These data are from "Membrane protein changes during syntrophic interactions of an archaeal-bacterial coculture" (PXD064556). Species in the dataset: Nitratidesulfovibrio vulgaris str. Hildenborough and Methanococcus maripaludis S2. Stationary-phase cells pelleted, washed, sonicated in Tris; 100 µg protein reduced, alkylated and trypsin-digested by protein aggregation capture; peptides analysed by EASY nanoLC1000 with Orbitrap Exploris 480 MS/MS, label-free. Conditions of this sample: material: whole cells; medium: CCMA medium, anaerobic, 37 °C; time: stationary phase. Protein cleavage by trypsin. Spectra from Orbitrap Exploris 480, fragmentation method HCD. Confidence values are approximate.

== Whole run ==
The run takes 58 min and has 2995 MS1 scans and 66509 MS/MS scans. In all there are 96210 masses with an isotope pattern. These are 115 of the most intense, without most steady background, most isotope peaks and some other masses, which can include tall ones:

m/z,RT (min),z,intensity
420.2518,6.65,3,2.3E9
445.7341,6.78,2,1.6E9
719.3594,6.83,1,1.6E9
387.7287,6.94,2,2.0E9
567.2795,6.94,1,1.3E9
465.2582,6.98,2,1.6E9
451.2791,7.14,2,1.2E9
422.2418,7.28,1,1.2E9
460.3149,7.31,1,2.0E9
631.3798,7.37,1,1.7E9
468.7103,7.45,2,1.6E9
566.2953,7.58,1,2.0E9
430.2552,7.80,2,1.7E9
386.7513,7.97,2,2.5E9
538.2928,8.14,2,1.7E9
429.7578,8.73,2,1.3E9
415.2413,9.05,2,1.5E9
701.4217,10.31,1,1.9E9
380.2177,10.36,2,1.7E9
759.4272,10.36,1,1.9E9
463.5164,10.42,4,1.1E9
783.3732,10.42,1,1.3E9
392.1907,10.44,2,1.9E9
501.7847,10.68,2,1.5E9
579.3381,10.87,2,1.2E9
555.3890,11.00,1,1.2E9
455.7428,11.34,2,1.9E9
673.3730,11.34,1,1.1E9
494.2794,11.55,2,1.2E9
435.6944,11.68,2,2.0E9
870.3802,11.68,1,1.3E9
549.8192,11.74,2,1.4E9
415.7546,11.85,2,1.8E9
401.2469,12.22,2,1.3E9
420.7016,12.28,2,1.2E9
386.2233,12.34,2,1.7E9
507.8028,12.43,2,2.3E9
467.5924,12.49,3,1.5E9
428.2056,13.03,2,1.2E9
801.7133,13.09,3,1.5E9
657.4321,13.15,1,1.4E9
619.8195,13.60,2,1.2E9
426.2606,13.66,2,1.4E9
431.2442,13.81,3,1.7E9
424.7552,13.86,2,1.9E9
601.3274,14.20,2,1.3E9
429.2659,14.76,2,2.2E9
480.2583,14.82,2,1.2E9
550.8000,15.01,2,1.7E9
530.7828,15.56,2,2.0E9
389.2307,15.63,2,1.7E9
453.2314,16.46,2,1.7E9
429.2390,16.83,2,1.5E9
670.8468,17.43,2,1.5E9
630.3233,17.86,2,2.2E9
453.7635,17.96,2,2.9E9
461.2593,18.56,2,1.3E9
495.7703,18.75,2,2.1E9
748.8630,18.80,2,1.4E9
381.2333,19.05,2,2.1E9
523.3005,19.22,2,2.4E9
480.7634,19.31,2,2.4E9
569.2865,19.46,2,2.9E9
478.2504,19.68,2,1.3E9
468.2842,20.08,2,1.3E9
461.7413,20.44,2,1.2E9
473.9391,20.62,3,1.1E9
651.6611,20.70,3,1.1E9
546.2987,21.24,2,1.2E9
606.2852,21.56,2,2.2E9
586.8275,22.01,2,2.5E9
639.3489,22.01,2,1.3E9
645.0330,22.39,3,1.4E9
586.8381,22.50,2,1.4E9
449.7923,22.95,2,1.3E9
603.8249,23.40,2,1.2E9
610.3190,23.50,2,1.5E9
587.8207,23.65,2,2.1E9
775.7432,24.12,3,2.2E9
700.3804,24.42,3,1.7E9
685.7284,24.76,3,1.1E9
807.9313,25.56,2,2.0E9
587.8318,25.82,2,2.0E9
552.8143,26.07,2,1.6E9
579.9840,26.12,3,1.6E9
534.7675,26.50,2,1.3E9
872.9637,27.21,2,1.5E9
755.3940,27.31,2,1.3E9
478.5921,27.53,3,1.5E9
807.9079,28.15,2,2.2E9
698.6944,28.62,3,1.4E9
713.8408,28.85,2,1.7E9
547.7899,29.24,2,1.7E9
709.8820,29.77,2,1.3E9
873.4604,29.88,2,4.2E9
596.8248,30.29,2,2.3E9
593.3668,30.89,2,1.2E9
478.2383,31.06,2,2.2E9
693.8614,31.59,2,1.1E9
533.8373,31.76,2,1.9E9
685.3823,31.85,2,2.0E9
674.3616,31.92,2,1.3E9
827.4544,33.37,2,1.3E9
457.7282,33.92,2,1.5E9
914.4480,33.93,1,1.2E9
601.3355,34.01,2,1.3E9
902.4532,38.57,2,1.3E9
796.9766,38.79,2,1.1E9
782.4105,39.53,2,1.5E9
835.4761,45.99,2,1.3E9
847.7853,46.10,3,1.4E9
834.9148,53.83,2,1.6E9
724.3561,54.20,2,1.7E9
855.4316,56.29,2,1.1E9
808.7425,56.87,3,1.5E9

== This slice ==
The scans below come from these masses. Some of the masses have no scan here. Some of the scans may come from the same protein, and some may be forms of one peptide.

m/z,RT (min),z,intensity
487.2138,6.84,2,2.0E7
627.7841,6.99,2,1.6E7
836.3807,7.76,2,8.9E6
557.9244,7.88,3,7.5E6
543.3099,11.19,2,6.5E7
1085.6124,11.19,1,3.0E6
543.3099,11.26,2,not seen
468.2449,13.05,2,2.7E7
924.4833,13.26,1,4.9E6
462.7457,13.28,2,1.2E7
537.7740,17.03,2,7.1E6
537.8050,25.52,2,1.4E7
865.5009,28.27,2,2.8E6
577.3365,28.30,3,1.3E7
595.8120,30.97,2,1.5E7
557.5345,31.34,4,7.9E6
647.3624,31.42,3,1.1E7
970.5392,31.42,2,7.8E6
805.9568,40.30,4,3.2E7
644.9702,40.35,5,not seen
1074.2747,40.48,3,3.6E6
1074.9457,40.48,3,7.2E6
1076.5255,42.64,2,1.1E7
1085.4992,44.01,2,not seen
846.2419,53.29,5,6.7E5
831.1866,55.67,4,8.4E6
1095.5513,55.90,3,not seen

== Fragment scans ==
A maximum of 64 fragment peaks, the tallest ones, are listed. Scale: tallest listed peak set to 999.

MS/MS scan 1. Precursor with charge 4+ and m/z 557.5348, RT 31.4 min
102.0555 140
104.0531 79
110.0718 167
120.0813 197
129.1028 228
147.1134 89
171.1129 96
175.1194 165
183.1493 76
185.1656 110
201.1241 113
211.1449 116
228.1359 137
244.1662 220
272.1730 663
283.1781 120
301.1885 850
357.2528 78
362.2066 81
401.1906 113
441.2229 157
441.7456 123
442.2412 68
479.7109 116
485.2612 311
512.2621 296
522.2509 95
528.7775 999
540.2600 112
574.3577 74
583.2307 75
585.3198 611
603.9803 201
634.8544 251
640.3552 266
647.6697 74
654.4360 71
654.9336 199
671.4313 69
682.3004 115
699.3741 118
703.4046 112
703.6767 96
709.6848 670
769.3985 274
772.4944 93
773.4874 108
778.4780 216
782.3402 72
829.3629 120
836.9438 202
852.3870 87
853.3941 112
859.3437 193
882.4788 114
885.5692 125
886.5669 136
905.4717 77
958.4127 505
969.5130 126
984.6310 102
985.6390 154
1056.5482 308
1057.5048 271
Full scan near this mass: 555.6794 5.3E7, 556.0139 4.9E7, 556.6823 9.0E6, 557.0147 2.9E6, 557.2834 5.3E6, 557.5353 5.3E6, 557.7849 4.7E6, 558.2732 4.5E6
Best match: VGEMHGAFEVISSLEKAHER as its M+1 isotope
Confidence: 0.99
Other possibilities: none found
From: Methyl-accepting chemotaxis protein (DVU_3082, Q726M4, Nitratidesulfovibrio vulgaris)
What each peak is: imm E at 102.0555, imm M at 104.0531, imm H at 110.0718, imm F at 120.0813, a2 at 129.1028, y1 at 175.1194, int IS at 201.1241, y3 at 441.2229, y7++ at 441.7456, b9++ at 479.7109, y8++ at 485.2612, y4 at 512.2621, y9++ at 528.7775, y10++ at 585.3198, y16+++ at 603.9803, y11++ at 634.8544, y5 at 640.3552, b7 at 682.3004, y12++ at 699.3741, y19+++ at 709.6848, y6 at 769.3985, b8 at 829.3629, y15++ at 836.9438, y7 at 882.4788, y16++ at 905.4717, b9 at 958.4127, y8 at 969.5130, y9 at 1056.5482

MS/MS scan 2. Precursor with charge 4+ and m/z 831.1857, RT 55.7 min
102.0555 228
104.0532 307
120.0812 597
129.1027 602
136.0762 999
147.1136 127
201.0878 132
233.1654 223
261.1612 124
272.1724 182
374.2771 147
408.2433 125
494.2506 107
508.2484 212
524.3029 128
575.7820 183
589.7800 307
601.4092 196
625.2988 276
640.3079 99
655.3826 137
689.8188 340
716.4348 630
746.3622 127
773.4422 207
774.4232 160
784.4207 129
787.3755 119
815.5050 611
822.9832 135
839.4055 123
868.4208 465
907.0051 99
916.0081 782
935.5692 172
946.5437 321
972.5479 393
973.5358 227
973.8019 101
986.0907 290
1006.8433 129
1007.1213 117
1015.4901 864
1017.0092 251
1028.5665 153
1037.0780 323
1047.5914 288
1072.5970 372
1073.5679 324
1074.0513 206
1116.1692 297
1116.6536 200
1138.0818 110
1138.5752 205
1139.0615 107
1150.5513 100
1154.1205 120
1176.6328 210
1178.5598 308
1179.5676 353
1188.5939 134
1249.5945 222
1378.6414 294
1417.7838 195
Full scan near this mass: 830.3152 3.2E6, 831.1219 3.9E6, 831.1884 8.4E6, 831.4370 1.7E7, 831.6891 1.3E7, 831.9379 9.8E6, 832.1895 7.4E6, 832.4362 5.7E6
Best match: LDARPEGEFYAELGEVKGAIETMVDNLKVK
Confidence: 0.99
Other possibilities: none found
From: Methyl-accepting chemotaxis protein (DVU_3082, Q726M4, Nitratidesulfovibrio vulgaris)
What each peak is: imm E at 102.0555, imm M at 104.0532, imm F at 120.0812, y1-H2O at 129.1027, imm Y at 136.0762, y1 at 147.1136, int AE at 201.0878, y3 at 374.2771, b9++ at 508.2484, y9++ at 524.3029, b10++ at 589.7800, y5 at 601.4092, b11++ at 625.2988, b12++ at 689.8188, y6 at 716.4348, b13++ at 746.3622, y14++ at 773.4422, y7 at 815.5050, y15++ at 822.9832, b15++ at 839.4055, b8 at 868.4208, y17-H2O++ at 907.0051, y17++ at 916.0081, y8 at 946.5437, y18++ at 972.5479, b9 at 1015.4901, b19++ at 1017.0092, y19-NH3++ at 1028.5665, y19++ at 1037.0780, y9 at 1047.5914, y20++ at 1072.5970, b21++ at 1138.0818, b21++ isotope at 1138.5752, y21++ at 1154.1205, y10 at 1176.6328, b10 at 1178.5598, b10 isotope at 1179.5676, b22++ at 1188.5939, b11 at 1249.5945, b12 at 1378.6414, y13 at 1417.7838

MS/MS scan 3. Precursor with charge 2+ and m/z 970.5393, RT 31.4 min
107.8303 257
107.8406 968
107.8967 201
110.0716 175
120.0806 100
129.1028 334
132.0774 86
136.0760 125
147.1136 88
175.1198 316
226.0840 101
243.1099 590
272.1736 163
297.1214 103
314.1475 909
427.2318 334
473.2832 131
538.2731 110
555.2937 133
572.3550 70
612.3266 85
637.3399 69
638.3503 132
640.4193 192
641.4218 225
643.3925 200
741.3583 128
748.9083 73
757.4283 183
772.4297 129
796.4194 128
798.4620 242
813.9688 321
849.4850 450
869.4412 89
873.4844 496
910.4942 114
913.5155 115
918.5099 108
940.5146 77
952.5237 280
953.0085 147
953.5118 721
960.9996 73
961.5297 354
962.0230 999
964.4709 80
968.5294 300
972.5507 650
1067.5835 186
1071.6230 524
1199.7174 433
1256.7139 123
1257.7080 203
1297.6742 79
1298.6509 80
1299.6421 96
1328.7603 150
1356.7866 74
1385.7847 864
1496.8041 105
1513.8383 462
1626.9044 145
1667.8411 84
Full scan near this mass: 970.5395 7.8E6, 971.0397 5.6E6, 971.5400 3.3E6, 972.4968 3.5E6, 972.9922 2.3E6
Best match: NQALQGEKVVTEAVNAIR
Confidence: 0.99
Other possibilities: none found
From: Methyl-accepting chemotaxis protein (DVU_3082, Q726M4, Nitratidesulfovibrio vulgaris)
What each peak is: y1 at 175.1198, b2-NH3 at 226.0840, b2 at 243.1099, b3-NH3 at 297.1214, b3 at 314.1475, b4 at 427.2318, y4 at 473.2832, b5 at 555.2937, y5 at 572.3550, y6 at 643.3925, b7 at 741.3583, y14-NH3++ at 748.9083, y14++ at 757.4283, y7 at 772.4297, y15++ at 813.9688, y16++ at 849.4850, y8 at 873.4844, y17++ at 913.5155, parent-H2O++ at 961.5297, parent-NH3++ at 962.0230, b9 at 968.5294, y9 at 972.5507, b10 at 1067.5835, y10 at 1071.6230, y11 at 1199.7174, b12 at 1297.6742, y12 at 1328.7603, y13 at 1385.7847, y14-NH3 at 1496.8041, y14 at 1513.8383

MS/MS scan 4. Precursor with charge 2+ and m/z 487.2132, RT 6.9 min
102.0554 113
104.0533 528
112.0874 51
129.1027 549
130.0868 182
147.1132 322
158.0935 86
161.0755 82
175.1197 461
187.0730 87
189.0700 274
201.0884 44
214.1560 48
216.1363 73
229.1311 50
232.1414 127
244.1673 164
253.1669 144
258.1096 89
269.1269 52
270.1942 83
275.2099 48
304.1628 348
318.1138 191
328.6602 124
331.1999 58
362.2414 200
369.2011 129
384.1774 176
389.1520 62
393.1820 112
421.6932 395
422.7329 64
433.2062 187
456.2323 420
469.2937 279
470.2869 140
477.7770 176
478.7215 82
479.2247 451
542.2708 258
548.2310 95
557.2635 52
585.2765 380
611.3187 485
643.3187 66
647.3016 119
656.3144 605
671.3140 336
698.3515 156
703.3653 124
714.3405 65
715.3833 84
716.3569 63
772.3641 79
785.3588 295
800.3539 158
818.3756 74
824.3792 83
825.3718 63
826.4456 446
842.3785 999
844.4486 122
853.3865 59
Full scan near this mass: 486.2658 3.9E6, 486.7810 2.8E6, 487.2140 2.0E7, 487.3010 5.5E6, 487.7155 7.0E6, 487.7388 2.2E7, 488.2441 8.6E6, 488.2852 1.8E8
Best match: MGEAESHGR
Confidence: 0.99
Other possibilities: none found
From: Methyl-accepting chemotaxis protein (DVU_3082, Q726M4, Nitratidesulfovibrio vulgaris)
What each peak is: imm E at 102.0554, imm M at 104.0533, imm R-NH3 at 112.0874, y1-NH3 at 158.0935, a2 at 161.0755, y1 at 175.1197, int GE at 187.0730, b2 at 189.0700, int EA at 201.0884, y2 at 232.1414, int GEA at 258.1096, b3 at 318.1138, y6++ at 328.6602, y3 at 369.2011, y7-H2O++ at 384.1774, b4 at 389.1520, y7++ at 393.1820, y8++ at 421.6932, y4 at 456.2323, y5 at 585.2765, y6 at 656.3144, y7 at 785.3588, y8 at 842.3785

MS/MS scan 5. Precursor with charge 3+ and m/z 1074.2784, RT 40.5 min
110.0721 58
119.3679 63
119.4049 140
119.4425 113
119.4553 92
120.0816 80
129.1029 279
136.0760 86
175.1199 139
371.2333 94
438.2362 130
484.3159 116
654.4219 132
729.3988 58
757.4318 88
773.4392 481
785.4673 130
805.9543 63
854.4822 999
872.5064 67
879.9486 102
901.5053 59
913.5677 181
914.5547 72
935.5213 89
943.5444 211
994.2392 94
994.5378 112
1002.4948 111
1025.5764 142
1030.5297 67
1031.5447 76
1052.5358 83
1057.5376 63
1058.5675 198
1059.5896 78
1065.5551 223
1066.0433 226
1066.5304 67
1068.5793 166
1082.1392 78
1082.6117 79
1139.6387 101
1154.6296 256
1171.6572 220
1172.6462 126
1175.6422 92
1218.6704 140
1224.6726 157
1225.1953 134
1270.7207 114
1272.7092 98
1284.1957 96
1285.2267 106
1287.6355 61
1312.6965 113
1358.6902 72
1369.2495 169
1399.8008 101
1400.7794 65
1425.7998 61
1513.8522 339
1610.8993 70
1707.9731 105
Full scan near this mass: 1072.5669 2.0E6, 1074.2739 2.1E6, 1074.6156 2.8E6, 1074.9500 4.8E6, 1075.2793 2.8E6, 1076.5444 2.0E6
Best match: KLEIGLMKPFDQLPPDKVLDAVPVVTAMR
Confidence: 0.99
Other possibilities: none found
From: Methyl-accepting chemotaxis protein (DVU_3082, Q726M4, Nitratidesulfovibrio vulgaris)
What each peak is: imm F at 120.0816, y1 at 175.1199, b3 at 371.2333, int PPDK at 438.2362, b4 at 484.3159, b6 at 654.4219, b13++ at 757.4318, y7 at 773.4392, b7 at 785.4673, b14++ at 805.9543, b15++ at 854.4822, y8 at 872.5064, b8 at 913.5677, y9 at 943.5444, b18++ at 1025.5764, y10 at 1058.5675, parent-NH3+++ at 1068.5793, b19++ at 1082.1392, b20++ at 1139.6387, y21++ at 1154.6296, y11 at 1171.6572, y22++ at 1218.6704, b22++ at 1224.6726, y12 at 1270.7207, b11 at 1272.7092, y23++ at 1284.1957, y25++ at 1369.2495, b12 at 1400.7794, y26++ at 1425.7998, b13 at 1513.8522, b14 at 1610.8993, b15 at 1707.9731

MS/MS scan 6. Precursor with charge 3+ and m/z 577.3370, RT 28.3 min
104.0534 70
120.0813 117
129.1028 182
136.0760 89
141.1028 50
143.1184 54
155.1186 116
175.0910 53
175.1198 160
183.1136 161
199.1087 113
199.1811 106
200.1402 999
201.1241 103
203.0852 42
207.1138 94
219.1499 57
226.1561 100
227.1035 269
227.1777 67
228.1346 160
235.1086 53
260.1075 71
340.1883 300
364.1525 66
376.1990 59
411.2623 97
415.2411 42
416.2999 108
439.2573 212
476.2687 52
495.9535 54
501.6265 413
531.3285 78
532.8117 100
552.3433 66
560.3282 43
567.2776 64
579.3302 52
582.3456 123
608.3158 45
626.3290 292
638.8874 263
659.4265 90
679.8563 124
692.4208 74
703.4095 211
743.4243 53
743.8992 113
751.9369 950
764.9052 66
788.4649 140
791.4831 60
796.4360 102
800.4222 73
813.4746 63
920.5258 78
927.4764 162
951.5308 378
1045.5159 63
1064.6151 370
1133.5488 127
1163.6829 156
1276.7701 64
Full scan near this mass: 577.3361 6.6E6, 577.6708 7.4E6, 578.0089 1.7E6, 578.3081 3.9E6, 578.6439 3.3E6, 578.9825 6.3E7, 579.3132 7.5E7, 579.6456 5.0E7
Best match: NLPELVIYEKDKIR
Confidence: 0.99
Other possibilities: none found
From: Methyl-accepting chemotaxis protein (DVU_3082, Q726M4, Nitratidesulfovibrio vulgaris)
What each peak is: imm Y at 136.0760, y1 at 175.1198, int PE-CO at 199.1087, a2 at 200.1402, int PE at 227.1035, b2 at 228.1346, int LPE at 340.1883, y3 at 416.2999, int PELV at 439.2573, y7++ at 476.2687, y12+++ at 501.6265, y4 at 531.3285, y8++ at 532.8117, int PELVI at 552.3433, y9++ at 582.3456, y10++ at 638.8874, y5 at 659.4265, y11++ at 703.4095, y12-NH3++ at 743.4243, y12++ at 751.9369, y6 at 788.4649, y7 at 951.5308, y8 at 1064.6151, y9 at 1163.6829, y10 at 1276.7701

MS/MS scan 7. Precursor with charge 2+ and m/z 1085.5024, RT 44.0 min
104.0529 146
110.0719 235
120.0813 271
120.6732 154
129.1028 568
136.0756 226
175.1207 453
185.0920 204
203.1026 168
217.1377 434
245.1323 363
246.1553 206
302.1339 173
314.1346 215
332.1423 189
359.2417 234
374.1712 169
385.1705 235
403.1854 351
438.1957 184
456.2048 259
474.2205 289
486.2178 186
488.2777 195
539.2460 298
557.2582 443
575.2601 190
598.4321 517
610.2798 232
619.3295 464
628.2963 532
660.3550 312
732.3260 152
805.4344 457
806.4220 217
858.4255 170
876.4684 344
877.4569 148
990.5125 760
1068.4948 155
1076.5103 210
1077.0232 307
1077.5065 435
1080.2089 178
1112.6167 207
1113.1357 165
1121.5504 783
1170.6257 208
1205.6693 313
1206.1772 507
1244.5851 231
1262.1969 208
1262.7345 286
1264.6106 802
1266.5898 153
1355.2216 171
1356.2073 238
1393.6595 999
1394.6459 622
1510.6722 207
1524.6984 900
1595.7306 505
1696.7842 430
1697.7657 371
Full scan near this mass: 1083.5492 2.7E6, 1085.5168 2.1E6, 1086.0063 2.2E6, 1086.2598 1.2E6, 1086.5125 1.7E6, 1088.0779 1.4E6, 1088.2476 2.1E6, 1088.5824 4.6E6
Best match: TAETATAM(ox)EEM(ox)NATVLEVAR
Confidence: 0.90
Other possibilities: none found
From: Methyl-accepting chemotaxis protein (DVU_3082, Q726M4, Nitratidesulfovibrio vulgaris)
What each peak is: imm M at 104.0529, y1 at 175.1207, y2 at 246.1553, b3 at 302.1339, b4-H2O at 385.1705, b4 at 403.1854, b5-H2O at 456.2048, b5 at 474.2205, b6-H2O at 557.2582, b6 at 575.2601, b7-H2O at 628.2963, parent-H2O++ at 1076.5103, y13 at 1524.6984, y14 at 1595.7306, y15 at 1696.7842

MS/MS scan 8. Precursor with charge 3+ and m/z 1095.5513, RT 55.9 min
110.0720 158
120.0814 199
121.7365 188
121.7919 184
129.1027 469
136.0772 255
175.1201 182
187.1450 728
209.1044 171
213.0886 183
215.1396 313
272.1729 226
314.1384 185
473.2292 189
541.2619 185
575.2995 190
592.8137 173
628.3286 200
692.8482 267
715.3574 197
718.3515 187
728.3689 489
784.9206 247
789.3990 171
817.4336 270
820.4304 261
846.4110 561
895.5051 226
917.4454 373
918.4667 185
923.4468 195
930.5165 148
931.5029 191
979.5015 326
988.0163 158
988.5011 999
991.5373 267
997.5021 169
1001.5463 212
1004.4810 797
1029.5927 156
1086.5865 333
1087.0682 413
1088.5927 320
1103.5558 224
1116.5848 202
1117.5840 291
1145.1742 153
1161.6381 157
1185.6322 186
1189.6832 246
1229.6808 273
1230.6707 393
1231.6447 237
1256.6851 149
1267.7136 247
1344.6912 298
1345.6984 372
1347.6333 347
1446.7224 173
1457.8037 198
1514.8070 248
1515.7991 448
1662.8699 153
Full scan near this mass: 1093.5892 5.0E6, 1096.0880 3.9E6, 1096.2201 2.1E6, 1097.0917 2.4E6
Best match: QAVGIAQQVSMAAEALAAQVDQ(deam)VSAGAEQQSAR
Confidence: 0.75
Other possibilities: QAVGIAQQVSMAAEALAAQVDQVSAGAEQQSAR as its M+1 isotope, 0.10; QAVGIAQQVSMAAEALAAQ(deam)VDQVSAGAEQQSAR, 0.05
Deamidation and a 13C precursor both add about 1 Da.
From: Methyl-accepting chemotaxis protein (DVU_3082, Q726M4, Nitratidesulfovibrio vulgaris)
What each peak is, assuming the first: y1 at 175.1201, y6 at 718.3515, y8 at 846.4110, b9 at 895.5051, y9 at 917.4454, y10 at 1004.4810, y11 at 1103.5558, y13 at 1347.6333

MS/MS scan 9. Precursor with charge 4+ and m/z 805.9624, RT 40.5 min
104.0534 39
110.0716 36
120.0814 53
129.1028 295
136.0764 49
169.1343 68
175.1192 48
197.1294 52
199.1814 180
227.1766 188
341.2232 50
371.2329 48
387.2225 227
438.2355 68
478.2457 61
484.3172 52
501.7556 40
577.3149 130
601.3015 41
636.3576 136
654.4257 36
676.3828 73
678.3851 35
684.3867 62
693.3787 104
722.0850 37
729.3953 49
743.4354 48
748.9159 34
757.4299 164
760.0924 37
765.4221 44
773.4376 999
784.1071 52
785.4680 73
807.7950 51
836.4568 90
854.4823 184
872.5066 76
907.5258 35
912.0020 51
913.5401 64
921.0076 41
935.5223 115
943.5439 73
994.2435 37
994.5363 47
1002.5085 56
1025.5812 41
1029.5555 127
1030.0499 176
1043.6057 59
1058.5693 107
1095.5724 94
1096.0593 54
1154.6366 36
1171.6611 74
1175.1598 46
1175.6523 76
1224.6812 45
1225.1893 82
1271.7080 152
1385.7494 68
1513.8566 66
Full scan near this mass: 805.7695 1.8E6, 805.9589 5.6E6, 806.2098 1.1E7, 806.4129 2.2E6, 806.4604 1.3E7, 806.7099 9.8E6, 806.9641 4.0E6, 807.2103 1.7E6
Same neutral mass as scan 5, in a different charge state and at about the same time. The peaks in common include that scan's b22++, y1, y7, y8, y9, y10, y11 and y21++.
Best match: KLEIGLMKPFDQLPPDKVLDAVPVVTAMR
Confidence: 0.90
Other possibilities: none found
From: Methyl-accepting chemotaxis protein (DVU_3082, Q726M4, Nitratidesulfovibrio vulgaris)
What each peak is: imm M at 104.0534, imm F at 120.0814, int VP-CO at 169.1343, y1 at 175.1192, int VP at 197.1294, b3 at 371.2329, y7++ at 387.2225, int PPDK at 438.2355, y4 at 478.2457, b4 at 484.3172, y5 at 577.3149, int PFDQL at 601.3015, b6 at 654.4257, y6 at 676.3828, b13-NH3++ at 748.9159, b13++ at 757.4299, b20+++ at 760.0924, y7 at 773.4376, b7 at 785.4680, b15++ at 854.4823, y8 at 872.5066, b16++ at 912.0020, y9 at 943.5439, b18++ at 1025.5812, y10 at 1058.5693, y21++ at 1154.6366, y11 at 1171.6611, b21++ at 1175.1598, b21++ isotope at 1175.6523, b22++ at 1224.6812, b22++ isotope at 1225.1893, b13 at 1513.8566

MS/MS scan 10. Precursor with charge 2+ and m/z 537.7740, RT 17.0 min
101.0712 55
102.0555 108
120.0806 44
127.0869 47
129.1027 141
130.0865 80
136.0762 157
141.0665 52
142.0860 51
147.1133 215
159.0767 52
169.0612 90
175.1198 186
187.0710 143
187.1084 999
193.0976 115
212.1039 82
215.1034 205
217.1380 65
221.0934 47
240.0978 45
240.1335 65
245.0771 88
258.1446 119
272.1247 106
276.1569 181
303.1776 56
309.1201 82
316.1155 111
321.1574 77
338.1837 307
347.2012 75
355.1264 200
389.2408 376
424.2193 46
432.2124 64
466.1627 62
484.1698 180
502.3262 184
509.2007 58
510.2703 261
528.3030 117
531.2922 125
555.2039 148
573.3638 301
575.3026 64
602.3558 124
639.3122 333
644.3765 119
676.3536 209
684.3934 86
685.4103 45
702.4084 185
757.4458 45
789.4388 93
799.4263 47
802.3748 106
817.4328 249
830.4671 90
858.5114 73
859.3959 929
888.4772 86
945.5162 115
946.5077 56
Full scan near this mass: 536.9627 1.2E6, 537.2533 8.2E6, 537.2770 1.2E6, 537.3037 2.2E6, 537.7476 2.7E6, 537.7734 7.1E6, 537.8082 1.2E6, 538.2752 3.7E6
Best match: EGADEAILEK
Confidence: 0.99
Other possibilities: none found
From: Methyl-accepting chemotaxis protein (DVU_3082, Q726M4, Nitratidesulfovibrio vulgaris)
What each peak is: a1 at 102.0555, y1-H2O at 129.1027, y1-NH3 at 130.0865, y1 at 147.1133, a2 at 159.0767, b2-H2O at 169.0612, b2 at 187.0710, b3-H2O at 240.0978, y2-H2O at 258.1446, y2 at 276.1569, int ADE at 316.1155, b4-H2O at 355.1264, y3 at 389.2408, b5-H2O at 484.1698, y4 at 502.3262, b6-H2O at 555.2039, y5 at 573.3638, y6-H2O at 684.3934, y6 at 702.4084, y7-H2O at 799.4263, y7 at 817.4328, y8 at 888.4772
Looks chimeric with: DVGYEYATR [z=2] - y1 at 175.1198, b2 at 215.1034, b3 at 272.1247, y4 at 510.2703, y5 at 639.3122, y6 at 802.3748, y7 at 859.3959

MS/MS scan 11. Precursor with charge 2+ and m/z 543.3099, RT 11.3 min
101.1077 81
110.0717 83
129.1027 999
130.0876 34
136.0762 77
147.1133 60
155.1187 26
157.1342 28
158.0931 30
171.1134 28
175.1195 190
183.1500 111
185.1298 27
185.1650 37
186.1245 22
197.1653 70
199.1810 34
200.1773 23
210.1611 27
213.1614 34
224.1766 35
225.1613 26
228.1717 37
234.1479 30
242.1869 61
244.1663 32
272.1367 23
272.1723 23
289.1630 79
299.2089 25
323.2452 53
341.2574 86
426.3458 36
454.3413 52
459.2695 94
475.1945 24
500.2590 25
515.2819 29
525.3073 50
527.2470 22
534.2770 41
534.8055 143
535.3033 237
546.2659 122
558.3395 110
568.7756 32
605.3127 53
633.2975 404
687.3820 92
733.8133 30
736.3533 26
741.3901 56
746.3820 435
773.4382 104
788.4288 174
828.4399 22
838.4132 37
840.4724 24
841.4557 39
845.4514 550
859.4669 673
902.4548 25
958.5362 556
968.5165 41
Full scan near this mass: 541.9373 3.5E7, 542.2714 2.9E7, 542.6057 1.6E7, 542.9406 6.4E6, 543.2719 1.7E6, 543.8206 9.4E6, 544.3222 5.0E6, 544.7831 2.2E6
Best match: RAEEALAVAR
Confidence: 0.60
Other possibilities: none found
From: Methyl-accepting chemotaxis protein (DVU_3082, Q726M4, Nitratidesulfovibrio vulgaris), if the peptide is right
What each peak is: y1-NH3 at 158.0931, y1 at 175.1195, b7 at 741.3901, b8 at 840.4724, y8-NH3 at 841.4557

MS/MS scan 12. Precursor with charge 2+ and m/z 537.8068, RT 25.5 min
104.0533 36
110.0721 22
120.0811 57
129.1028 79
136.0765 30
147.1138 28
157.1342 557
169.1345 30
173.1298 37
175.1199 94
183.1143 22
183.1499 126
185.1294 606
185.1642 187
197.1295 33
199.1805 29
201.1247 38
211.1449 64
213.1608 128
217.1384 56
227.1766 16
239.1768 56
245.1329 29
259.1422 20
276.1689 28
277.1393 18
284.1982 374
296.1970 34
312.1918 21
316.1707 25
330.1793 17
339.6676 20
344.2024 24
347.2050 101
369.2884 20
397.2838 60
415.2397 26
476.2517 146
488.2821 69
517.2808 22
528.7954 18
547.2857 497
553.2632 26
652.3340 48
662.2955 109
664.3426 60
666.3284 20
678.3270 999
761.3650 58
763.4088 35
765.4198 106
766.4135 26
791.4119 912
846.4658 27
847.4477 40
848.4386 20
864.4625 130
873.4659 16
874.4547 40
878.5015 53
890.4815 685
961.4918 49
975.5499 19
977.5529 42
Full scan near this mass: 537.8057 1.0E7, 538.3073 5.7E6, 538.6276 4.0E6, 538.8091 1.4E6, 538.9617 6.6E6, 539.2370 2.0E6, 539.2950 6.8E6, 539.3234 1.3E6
Best match: AIVLMAEATR
Confidence: 0.99
Other possibilities: none found
From: Methyl-accepting chemotaxis protein (DVU_3082, Q726M4, Nitratidesulfovibrio vulgaris)
What each peak is: imm M at 104.0533, a2 at 157.1342, y1 at 175.1199, b2 at 185.1294, int IV-CO at 185.1642, int IV at 213.1608, int LM-CO at 217.1384, int LM at 245.1329, y2-NH3 at 259.1422, y2 at 276.1689, b3 at 284.1982, int LMA at 316.1707, y3-NH3 at 330.1793, y6++ at 339.6676, int VLM at 344.2024, y3 at 347.2050, a4 at 369.2884, b4 at 397.2838, int VLMA at 415.2397, y4 at 476.2517, parent-H2O++ at 528.7954, y5 at 547.2857, y6 at 678.3270, y7 at 791.4119, y8 at 890.4815

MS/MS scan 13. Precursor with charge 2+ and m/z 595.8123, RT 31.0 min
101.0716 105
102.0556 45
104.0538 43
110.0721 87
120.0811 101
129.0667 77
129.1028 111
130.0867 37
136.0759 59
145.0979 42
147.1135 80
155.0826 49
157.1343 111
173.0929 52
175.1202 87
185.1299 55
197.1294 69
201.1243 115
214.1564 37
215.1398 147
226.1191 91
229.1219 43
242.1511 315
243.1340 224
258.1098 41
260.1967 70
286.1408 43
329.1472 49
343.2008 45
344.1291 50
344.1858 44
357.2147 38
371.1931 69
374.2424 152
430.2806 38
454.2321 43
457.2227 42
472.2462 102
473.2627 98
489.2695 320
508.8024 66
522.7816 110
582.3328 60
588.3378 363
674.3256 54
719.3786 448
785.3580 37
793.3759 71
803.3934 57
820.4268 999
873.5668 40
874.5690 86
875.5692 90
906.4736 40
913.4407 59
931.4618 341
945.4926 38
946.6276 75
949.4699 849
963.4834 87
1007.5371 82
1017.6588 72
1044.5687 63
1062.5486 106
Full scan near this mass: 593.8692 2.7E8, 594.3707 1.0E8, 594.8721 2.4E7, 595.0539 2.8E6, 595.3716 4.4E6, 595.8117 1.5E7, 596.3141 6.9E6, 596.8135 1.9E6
Best match: GAIETMVDNLK
Confidence: 0.99
Other possibilities: none found
From: Methyl-accepting chemotaxis protein (DVU_3082, Q726M4, Nitratidesulfovibrio vulgaris)
What each peak is: a2 at 101.0716, imm E at 102.0556, imm M at 104.0538, b2 at 129.0667, y1-H2O at 129.1028, y1-NH3 at 130.0867, y1 at 147.1135, int AI-CO at 157.1343, int AI at 185.1299, a3 at 214.1564, int IE-CO at 215.1398, b3 at 242.1511, int IE at 243.1340, y2 at 260.1967, int VDN at 329.1472, a4 at 343.2008, int IET at 344.1858, y3-NH3 at 357.2147, b4 at 371.1931, y3 at 374.2424, b5-H2O at 454.2321, b5 at 472.2462, y4 at 489.2695, y5 at 588.3378, y6 at 719.3786, y7-NH3 at 803.3934, y7 at 820.4268, y8-H2O at 931.4618, y8 at 949.4699, y9 at 1062.5486

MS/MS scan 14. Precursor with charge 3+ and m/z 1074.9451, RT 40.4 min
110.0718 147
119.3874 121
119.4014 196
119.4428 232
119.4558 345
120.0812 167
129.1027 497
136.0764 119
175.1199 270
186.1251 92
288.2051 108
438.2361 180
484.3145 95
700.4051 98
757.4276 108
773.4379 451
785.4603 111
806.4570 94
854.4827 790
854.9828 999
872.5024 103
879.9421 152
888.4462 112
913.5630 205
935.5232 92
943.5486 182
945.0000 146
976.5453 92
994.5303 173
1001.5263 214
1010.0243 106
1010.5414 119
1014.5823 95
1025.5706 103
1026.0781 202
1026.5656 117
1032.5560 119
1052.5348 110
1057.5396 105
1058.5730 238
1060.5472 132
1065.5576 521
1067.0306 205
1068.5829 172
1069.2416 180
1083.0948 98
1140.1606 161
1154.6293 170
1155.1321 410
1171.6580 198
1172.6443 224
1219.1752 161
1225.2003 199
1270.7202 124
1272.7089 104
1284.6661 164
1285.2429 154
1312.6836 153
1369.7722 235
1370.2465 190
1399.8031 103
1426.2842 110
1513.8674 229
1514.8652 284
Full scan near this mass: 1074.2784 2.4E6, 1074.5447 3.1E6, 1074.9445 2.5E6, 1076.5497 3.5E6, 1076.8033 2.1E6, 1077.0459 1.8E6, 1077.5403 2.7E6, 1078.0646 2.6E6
Best match: KLEIGLMKPFDQ(deam)LPPDKVLDAVPVVTAMR as its M+1 isotope
Confidence: 0.85
Other possibilities: none found
From: Methyl-accepting chemotaxis protein (DVU_3082, Q726M4, Nitratidesulfovibrio vulgaris)
What each peak is: imm F at 120.0812, y1 at 175.1199, int PPDK at 438.2361, b4 at 484.3145, y14++ at 757.4276, y7 at 773.4379, b7 at 785.4603, b14++ at 806.4570, y16++ at 854.4827, b15++ at 854.9828, y8 at 872.5024, b8 at 913.5630, y9 at 943.5486, b17++ at 976.5453, b18++ at 1026.0781, y10 at 1058.5730, parent-H2O+++ at 1068.5829, y11-NH3 at 1154.6293, y21++ at 1155.1321, y11 at 1171.6580, y22++ at 1219.1752, b22++ at 1225.2003, y12 at 1270.7202, b11 at 1272.7089, y23++ at 1284.6661, y26++ at 1426.2842, y14 at 1513.8674, b13 at 1514.8652

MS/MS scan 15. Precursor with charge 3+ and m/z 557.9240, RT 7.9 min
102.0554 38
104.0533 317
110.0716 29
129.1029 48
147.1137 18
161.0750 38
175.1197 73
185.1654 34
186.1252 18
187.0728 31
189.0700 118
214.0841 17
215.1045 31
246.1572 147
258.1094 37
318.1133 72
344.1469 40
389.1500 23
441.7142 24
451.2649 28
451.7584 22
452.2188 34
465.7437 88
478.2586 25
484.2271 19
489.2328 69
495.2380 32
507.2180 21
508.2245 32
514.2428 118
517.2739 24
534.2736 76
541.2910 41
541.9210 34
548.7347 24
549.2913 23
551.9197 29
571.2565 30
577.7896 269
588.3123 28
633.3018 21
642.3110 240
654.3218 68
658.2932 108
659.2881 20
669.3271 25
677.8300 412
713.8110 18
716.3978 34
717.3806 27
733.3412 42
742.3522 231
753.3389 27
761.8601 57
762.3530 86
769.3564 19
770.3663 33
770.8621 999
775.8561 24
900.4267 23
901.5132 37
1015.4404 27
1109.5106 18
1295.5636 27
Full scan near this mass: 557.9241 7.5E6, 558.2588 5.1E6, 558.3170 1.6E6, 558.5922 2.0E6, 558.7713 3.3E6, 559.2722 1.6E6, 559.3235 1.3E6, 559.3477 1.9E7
Relative to scan 4, the neutral mass is about 698.34 Da heavier. The peaks in common include scan 4's b2, b3, b4 and y1. Shifted by that mass, divided by the ion's charge: that scan's y6++ to 677.8300 (y13++ here), y7++ to 742.3522 (y14++ here), y8++ to 770.8621 (y15++ here).
Best match: MGEAESHGREAAAEAR
Confidence: 0.99
Other possibilities: none found
From: Methyl-accepting chemotaxis protein (DVU_3082, Q726M4, Nitratidesulfovibrio vulgaris)
What each peak is: imm E at 102.0554, imm M at 104.0533, imm H at 110.0716, a2 at 161.0750, y1 at 175.1197, int GE at 187.0728, b2 at 189.0700, y2 at 246.1572, int GEA at 258.1094, b3 at 318.1133, b4 at 389.1500, y13+++ at 452.2188, y9++ at 465.7437, y14+++ at 495.2380, y15+++ at 514.2428, y5 at 517.2739, y10++ at 534.2736, parent-H2O+++ at 551.9197, y11++ at 577.7896, y6 at 588.3123, y12-H2O++ at 633.3018, y12++ at 642.3110, y13++ at 677.8300, b14++ at 713.8110, y14-H2O++ at 733.3412, y14++ at 742.3522, y15-H2O++ at 761.8601, y15-NH3++ at 762.3530, y15++ at 770.8621
Looks chimeric with: VDELSSGHDR [z=2] - b2 at 215.1045, b3 at 344.1469, y4 at 484.2271, y6 at 658.2932, y8 at 900.4267

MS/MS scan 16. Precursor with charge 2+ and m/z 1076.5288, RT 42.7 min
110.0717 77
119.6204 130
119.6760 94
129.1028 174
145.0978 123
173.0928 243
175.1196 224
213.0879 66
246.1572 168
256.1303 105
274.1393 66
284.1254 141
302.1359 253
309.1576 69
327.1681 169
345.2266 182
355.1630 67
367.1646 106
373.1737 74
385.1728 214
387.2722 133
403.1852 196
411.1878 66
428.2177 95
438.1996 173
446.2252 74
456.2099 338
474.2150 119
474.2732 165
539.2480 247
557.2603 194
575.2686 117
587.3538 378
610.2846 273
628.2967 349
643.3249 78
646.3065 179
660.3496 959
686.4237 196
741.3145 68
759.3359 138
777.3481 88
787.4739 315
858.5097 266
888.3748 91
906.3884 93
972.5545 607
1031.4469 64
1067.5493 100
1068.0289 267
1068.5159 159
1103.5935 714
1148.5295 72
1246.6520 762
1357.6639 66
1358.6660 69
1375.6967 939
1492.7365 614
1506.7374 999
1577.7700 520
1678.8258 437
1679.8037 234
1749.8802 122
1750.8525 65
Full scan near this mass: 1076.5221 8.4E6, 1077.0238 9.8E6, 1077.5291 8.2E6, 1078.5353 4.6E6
Compared with scan 7, this peptide measures about 17.95 Da lighter. Shared peaks include that scan's b3, b4, b6, y1 and y2. Shifted by that mass: that scan's y13 to 1506.7374, y14 to 1577.7700, y15 to 1678.8258.
Best match: TAETATAMEE(me)MNATVLEVAR
Confidence: 0.90
Other possibilities: none found
From: Methyl-accepting chemotaxis protein (DVU_3082, Q726M4, Nitratidesulfovibrio vulgaris)
What each peak is: a2 at 145.0978, b2 at 173.0928, y1 at 175.1196, y2 at 246.1572, a3 at 274.1393, b3-H2O at 284.1254, b3 at 302.1359, y3 at 345.2266, int AETA at 373.1737, b4-H2O at 385.1728, b4 at 403.1852, b5-H2O at 456.2099, y4 at 474.2732, b6-H2O at 557.2603, b6 at 575.2686, y5 at 587.3538, b7-H2O at 628.2967, b7 at 646.3065, y6 at 686.4237, b8-H2O at 759.3359, b8 at 777.3481, y7 at 787.4739, y8 at 858.5097, b9-H2O at 888.3748, b9 at 906.3884, y9 at 972.5545, b10-H2O at 1031.4469, y10 at 1103.5935, y11 at 1246.6520, y12-NH3 at 1358.6660, y12 at 1375.6967, y13 at 1506.7374, y14 at 1577.7700, y15 at 1678.8258

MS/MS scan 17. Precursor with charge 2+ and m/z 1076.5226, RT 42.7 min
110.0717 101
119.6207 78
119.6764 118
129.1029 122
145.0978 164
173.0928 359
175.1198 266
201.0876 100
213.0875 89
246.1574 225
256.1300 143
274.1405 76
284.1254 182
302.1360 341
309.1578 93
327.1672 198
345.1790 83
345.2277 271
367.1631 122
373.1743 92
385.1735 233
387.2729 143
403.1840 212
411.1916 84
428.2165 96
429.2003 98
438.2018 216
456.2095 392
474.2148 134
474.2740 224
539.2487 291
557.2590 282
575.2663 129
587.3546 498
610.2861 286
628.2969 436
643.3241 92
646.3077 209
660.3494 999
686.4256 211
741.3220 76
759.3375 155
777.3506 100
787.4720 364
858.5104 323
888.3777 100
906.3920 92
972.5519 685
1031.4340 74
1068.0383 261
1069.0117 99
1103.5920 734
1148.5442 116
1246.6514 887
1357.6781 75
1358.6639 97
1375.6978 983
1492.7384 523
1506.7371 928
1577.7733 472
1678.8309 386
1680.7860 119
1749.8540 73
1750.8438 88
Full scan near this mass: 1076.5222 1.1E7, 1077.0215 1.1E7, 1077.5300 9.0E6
Same precursor as scan 16 and at about the same time. Shared peaks include scan 16's y8, y9, y10, y11, y12, y13, y14 and y15.
Best match: TAETATAMEE(me)MNATVLEVAR
Confidence: 0.90
Other possibilities: none found
From: Methyl-accepting chemotaxis protein (DVU_3082, Q726M4, Nitratidesulfovibrio vulgaris)
What each peak is: a2 at 145.0978, b2 at 173.0928, y1 at 175.1198, int AE at 201.0876, y2 at 246.1574, a3 at 274.1405, b3-H2O at 284.1254, b3 at 302.1360, int TATA at 345.1790, y3 at 345.2277, int AETA at 373.1743, b4-H2O at 385.1735, b4 at 403.1840, b5-H2O at 456.2095, y4 at 474.2740, b6-H2O at 557.2590, b6 at 575.2663, y5 at 587.3546, b7-H2O at 628.2969, b7 at 646.3077, y6 at 686.4256, b8-H2O at 759.3375, b8 at 777.3506, y7 at 787.4720, y8 at 858.5104, b9-H2O at 888.3777, b9 at 906.3920, y9 at 972.5519, b10-H2O at 1031.4340, y10 at 1103.5920, y11 at 1246.6514, y12-H2O at 1357.6781, y12-NH3 at 1358.6639, y12 at 1375.6978, y13 at 1506.7371, y14 at 1577.7733, y15 at 1678.8309, y16 at 1749.8540, y16 isotope at 1750.8438

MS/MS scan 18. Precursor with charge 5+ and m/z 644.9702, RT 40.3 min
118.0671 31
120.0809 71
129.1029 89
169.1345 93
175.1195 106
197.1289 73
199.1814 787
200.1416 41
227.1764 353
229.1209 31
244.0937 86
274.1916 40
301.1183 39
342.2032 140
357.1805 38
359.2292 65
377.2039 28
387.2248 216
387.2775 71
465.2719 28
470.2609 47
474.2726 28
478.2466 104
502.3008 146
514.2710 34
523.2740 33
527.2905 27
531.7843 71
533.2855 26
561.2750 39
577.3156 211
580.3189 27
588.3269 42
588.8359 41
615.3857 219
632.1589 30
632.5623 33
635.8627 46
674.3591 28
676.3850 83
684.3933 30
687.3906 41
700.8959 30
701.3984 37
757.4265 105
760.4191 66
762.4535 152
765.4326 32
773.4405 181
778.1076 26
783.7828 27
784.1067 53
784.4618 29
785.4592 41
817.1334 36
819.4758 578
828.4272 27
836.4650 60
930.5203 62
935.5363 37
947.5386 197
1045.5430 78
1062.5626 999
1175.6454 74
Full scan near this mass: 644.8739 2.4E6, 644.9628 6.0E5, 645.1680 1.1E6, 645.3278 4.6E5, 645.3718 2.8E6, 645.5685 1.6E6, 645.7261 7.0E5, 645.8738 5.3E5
The same neutral mass as scan 5, in a different charge state and at about the same time. Shared peaks include that scan's b7, b13++, y1 and y7.
Best match: KLEIGLMKPFDQLPPDKVLDAVPVVTAMR
Confidence: 0.90
Other possibilities: none found
From: Methyl-accepting chemotaxis protein (DVU_3082, Q726M4, Nitratidesulfovibrio vulgaris)
What each peak is: imm F at 120.0809, y1 at 175.1195, y3 at 377.2039, y7++ at 387.2248, y4 at 478.2466, y5 at 577.3156, y12++ at 635.8627, y6 at 676.3850, b12++ at 700.8959, b12++ isotope at 701.3984, b13++ at 757.4265, y7 at 773.4405, b21+++ at 783.7828, b7 at 785.4592
Looks chimeric with: LIDQGFLDLVR [z=2] - b2 at 227.1764, b3 at 342.2032, b4 at 470.2609, y4 at 502.3008, y5 at 615.3857, b6 at 674.3591, y6 at 762.4535, y7 at 819.4758, y8 at 947.5386, y9 at 1062.5626, y10 at 1175.6454

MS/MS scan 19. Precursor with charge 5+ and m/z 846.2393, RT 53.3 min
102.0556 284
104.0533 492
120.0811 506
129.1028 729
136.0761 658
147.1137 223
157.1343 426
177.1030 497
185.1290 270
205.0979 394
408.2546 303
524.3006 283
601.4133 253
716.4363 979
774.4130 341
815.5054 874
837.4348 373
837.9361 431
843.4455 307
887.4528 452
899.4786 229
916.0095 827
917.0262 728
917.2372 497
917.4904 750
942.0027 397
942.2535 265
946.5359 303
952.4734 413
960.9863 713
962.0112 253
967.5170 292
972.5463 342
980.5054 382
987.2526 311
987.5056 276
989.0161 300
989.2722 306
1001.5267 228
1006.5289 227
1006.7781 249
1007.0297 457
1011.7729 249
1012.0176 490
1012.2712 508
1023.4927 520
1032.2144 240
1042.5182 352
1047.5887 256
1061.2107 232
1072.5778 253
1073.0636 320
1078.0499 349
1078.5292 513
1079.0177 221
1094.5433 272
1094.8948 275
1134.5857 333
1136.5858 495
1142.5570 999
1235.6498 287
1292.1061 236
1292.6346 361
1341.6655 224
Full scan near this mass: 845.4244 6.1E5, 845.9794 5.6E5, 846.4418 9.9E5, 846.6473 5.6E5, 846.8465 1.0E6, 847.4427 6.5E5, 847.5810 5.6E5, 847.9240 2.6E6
Relative to scan 2, the neutral mass is about 905.45 Da heavier. The peaks in common include that scan's y6, y7, y8, y9, y9++, y17++, y18++ and y20++. Moved by the same mass, divided by the ion's charge: scan 2's b9++ to 960.9863 (b19++ here), b10++ to 1042.5182 (b20++ here), b12++ to 1142.5570 (b22++ here), b15++ to 1292.1061 (b25++ here).
Best match: GFASTVASGKLDARPEGEFYAELGEVKGAIETMVDNLKVK
Confidence: 0.90
Other possibilities: none found
From: Methyl-accepting chemotaxis protein (DVU_3082, Q726M4, Nitratidesulfovibrio vulgaris)
What each peak is: imm E at 102.0556, imm M at 104.0533, imm F at 120.0811, y1-H2O at 129.1028, imm Y at 136.0761, y1 at 147.1137, int AI-CO at 157.1343, a2 at 177.1030, int AI at 185.1290, b2 at 205.0979, y7++ at 408.2546, y9++ at 524.3006, y5 at 601.4133, y6 at 716.4363, y7 at 815.5054, b18++ at 887.4528, y17++ at 916.0095, y8 at 946.5359, b19-NH3++ at 952.4734, b19++ at 960.9863, y18++ at 972.5463, b20++ at 1042.5182, y9 at 1047.5887, y20++ at 1072.5778, b21++ at 1078.0499, b32+++ at 1094.5433, b12 at 1134.5857, b22++ at 1142.5570, b25++ at 1292.1061, b26++ at 1341.6655

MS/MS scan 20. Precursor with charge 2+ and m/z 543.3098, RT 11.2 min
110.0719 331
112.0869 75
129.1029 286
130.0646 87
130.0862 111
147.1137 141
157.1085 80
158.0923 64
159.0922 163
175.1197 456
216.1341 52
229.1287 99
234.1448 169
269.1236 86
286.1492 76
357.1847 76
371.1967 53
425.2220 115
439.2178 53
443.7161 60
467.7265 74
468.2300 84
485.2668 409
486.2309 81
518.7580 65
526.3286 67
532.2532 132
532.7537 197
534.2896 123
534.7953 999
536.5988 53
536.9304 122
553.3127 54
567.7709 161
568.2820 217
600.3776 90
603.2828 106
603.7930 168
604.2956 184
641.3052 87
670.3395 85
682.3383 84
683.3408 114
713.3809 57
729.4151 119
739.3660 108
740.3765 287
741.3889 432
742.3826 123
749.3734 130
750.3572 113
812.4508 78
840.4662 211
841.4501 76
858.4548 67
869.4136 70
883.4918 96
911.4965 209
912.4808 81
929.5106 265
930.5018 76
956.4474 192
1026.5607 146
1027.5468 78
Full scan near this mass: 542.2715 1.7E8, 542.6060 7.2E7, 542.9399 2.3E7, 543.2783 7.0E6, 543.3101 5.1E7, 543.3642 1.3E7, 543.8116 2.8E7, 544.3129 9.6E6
Best match: RAEEALAVAR
Confidence: 0.99
Other possibilities: none found
From: Methyl-accepting chemotaxis protein (DVU_3082, Q726M4, Nitratidesulfovibrio vulgaris)
What each peak is: imm R-NH3 at 112.0869, y1-H2O at 157.1085, y1-NH3 at 158.0923, y1 at 175.1197, y2-NH3 at 229.1287, b3 at 357.1847, b7++ at 371.1967, b4 at 486.2309, parent-NH3++ at 534.7953, y6 at 600.3776, b6 at 670.3395, y7 at 729.4151, b7 at 741.3889, b8 at 840.4662, y8-NH3 at 841.4501, y8 at 858.4548, a9 at 883.4918, b9 at 911.4965, y9-NH3 at 912.4808, y9 at 929.5106

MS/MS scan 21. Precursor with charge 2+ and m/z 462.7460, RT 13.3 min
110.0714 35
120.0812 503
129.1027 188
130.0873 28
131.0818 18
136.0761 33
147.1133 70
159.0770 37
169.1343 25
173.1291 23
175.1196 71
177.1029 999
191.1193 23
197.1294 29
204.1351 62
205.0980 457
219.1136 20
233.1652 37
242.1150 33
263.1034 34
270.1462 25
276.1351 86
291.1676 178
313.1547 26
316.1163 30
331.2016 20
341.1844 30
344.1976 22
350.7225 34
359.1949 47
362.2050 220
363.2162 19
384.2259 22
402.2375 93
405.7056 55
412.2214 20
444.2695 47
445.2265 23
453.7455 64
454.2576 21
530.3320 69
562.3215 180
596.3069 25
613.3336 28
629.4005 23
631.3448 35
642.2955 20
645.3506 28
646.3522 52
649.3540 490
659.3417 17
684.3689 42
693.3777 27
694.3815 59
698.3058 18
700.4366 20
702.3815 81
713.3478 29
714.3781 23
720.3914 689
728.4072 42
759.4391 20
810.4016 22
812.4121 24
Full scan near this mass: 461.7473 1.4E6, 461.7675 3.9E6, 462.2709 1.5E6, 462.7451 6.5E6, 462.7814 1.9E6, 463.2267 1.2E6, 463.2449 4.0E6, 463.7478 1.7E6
Best match: GFASTVASGK
Confidence: 0.99
Other possibilities: none found
From: Methyl-accepting chemotaxis protein (DVU_3082, Q726M4, Nitratidesulfovibrio vulgaris)
What each peak is: imm F at 120.0812, y1-H2O at 129.1027, y1-NH3 at 130.0873, int AS-CO at 131.0818, y1 at 147.1133, int AS at 159.0770, a2 at 177.1029, int FA-CO at 191.1193, y2 at 204.1351, b2 at 205.0980, int FA at 219.1136, b3 at 276.1351, y3 at 291.1676, y4-H2O at 344.1976, int ASTV at 359.1949, y4 at 362.2050, y6 at 562.3215, y7-H2O at 631.3448, y7 at 649.3540, y8-H2O at 702.3815, y8 at 720.3914

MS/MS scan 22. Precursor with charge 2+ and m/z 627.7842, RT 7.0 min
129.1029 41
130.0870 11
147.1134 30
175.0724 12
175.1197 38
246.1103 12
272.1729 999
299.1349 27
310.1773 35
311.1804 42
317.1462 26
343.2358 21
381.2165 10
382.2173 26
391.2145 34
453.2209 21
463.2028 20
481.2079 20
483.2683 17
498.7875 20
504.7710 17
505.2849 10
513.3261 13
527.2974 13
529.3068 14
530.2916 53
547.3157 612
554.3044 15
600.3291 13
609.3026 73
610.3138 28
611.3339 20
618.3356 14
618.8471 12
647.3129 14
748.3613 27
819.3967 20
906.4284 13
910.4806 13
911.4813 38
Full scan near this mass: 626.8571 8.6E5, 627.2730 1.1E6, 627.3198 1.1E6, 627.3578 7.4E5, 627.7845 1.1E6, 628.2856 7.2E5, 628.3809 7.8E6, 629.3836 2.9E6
Best match: SSSSSATSADQAR
Confidence: 0.90
Other possibilities: none found
From: Methyl-accepting chemotaxis protein (DVU_3082, Q726M4, Nitratidesulfovibrio vulgaris)
What each peak is: b2 at 175.0724, y1 at 175.1197, y6 at 647.3129, y7 at 748.3613, y8 at 819.3967, y9 at 906.4284

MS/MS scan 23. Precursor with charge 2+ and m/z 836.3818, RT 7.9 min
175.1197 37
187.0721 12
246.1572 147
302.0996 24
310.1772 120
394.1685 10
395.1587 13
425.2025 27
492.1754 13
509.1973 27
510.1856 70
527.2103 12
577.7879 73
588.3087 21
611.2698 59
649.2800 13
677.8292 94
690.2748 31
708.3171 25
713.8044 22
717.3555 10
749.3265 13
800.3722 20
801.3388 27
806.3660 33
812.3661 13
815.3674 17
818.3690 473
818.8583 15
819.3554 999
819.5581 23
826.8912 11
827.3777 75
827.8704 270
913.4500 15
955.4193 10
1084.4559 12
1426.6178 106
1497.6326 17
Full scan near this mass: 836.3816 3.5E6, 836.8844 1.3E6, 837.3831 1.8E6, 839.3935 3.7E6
The same neutral mass as scan 15, in a different charge state and at about the same time. The peaks in common include that scan's b14++, y1, y2, y6, y11++ and y13++.
Best match: MGEAESHGREAAAEAR
Confidence: 0.90
Other possibilities: none found
From: Methyl-accepting chemotaxis protein (DVU_3082, Q726M4, Nitratidesulfovibrio vulgaris)
What each peak is: y1 at 175.1197, y2 at 246.1572, y11++ at 577.7879, y6 at 588.3087, b13++ at 649.2800, y13++ at 677.8292, b14++ at 713.8044, y7 at 717.3555, b15++ at 749.3265, parent-H2O++ at 827.3777, parent-NH3++ at 827.8704, y9-NH3 at 913.4500, b9 at 955.4193, b10 at 1084.4559, b14 at 1426.6178, b15 at 1497.6326

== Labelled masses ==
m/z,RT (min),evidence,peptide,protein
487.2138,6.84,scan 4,MGEAESHGR,Methyl-accepting chemotaxis protein (Q726M4)
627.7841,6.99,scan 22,SSSSSATSADQAR,Methyl-accepting chemotaxis protein (Q726M4)
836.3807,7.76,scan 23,MGEAESHGREAAAEAR,Methyl-accepting chemotaxis protein (Q726M4)
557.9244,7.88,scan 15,MGEAESHGREAAAEAR,Methyl-accepting chemotaxis protein (Q726M4)
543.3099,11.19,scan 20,RAEEALAVAR,Methyl-accepting chemotaxis protein (Q726M4)
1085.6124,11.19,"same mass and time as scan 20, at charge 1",RAEEALAVAR,Methyl-accepting chemotaxis protein (Q726M4)
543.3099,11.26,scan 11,RAEEALAVAR (uncertain),"Methyl-accepting chemotaxis protein (Q726M4), if the peptide is right"
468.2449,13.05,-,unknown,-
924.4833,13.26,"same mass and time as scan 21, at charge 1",GFASTVASGK,Methyl-accepting chemotaxis protein (Q726M4)
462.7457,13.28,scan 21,GFASTVASGK,Methyl-accepting chemotaxis protein (Q726M4)
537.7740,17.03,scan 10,EGADEAILEK,Methyl-accepting chemotaxis protein (Q726M4)
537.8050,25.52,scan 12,AIVLMAEATR,Methyl-accepting chemotaxis protein (Q726M4)
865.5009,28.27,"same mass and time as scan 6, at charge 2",NLPELVIYEKDKIR,Methyl-accepting chemotaxis protein (Q726M4)
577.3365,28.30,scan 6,NLPELVIYEKDKIR,Methyl-accepting chemotaxis protein (Q726M4)
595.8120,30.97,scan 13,GAIETMVDNLK,Methyl-accepting chemotaxis protein (Q726M4)
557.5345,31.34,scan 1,VGEMHGAFEVISSLEKAHER as its M+1 isotope,Methyl-accepting chemotaxis protein (Q726M4)
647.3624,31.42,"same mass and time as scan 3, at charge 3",NQALQGEKVVTEAVNAIR,Methyl-accepting chemotaxis protein (Q726M4)
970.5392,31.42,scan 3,NQALQGEKVVTEAVNAIR,Methyl-accepting chemotaxis protein (Q726M4)
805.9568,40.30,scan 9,KLEIGLMKPFDQLPPDKVLDAVPVVTAMR,Methyl-accepting chemotaxis protein (Q726M4)
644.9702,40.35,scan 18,KLEIGLMKPFDQLPPDKVLDAVPVVTAMR,Methyl-accepting chemotaxis protein (Q726M4)
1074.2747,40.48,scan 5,KLEIGLMKPFDQLPPDKVLDAVPVVTAMR,Methyl-accepting chemotaxis protein (Q726M4)
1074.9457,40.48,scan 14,KLEIGLMKPFDQ(deam)LPPDKVLDAVPVVTAMR as its M+1 isotope,Methyl-accepting chemotaxis protein (Q726M4)
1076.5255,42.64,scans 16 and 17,TAETATAMEE(me)MNATVLEVAR,Methyl-accepting chemotaxis protein (Q726M4)
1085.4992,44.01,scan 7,TAETATAM(ox)EEM(ox)NATVLEVAR,Methyl-accepting chemotaxis protein (Q726M4)
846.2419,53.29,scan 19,GFASTVASGKLDARPEGEFYAELGEVKGAIETMVDNLKVK,Methyl-accepting chemotaxis protein (Q726M4)
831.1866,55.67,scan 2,LDARPEGEFYAELGEVKGAIETMVDNLKVK,Methyl-accepting chemotaxis protein (Q726M4)
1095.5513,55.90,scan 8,QAVGIAQQVSMAAEALAAQVDQ(deam)VSAGAEQQSAR (uncertain),Methyl-accepting chemotaxis protein (Q726M4)

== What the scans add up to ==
- Scans 1, 2, 3, 4, 5, 6, 7, 8, 9, 10, 12, 13, 14, 15, 16, 17, 18, 19, 20, 21, 22 and 23: 16 peptides of Methyl-accepting chemotaxis protein (DVU_3082, Q726M4, Nitratidesulfovibrio vulgaris). These scans cover residues 20-29, 32-41, 47-75, 117-130, 164-183, 223-288 and 307-390 of its 587 residues. Scan 11 may belong here too.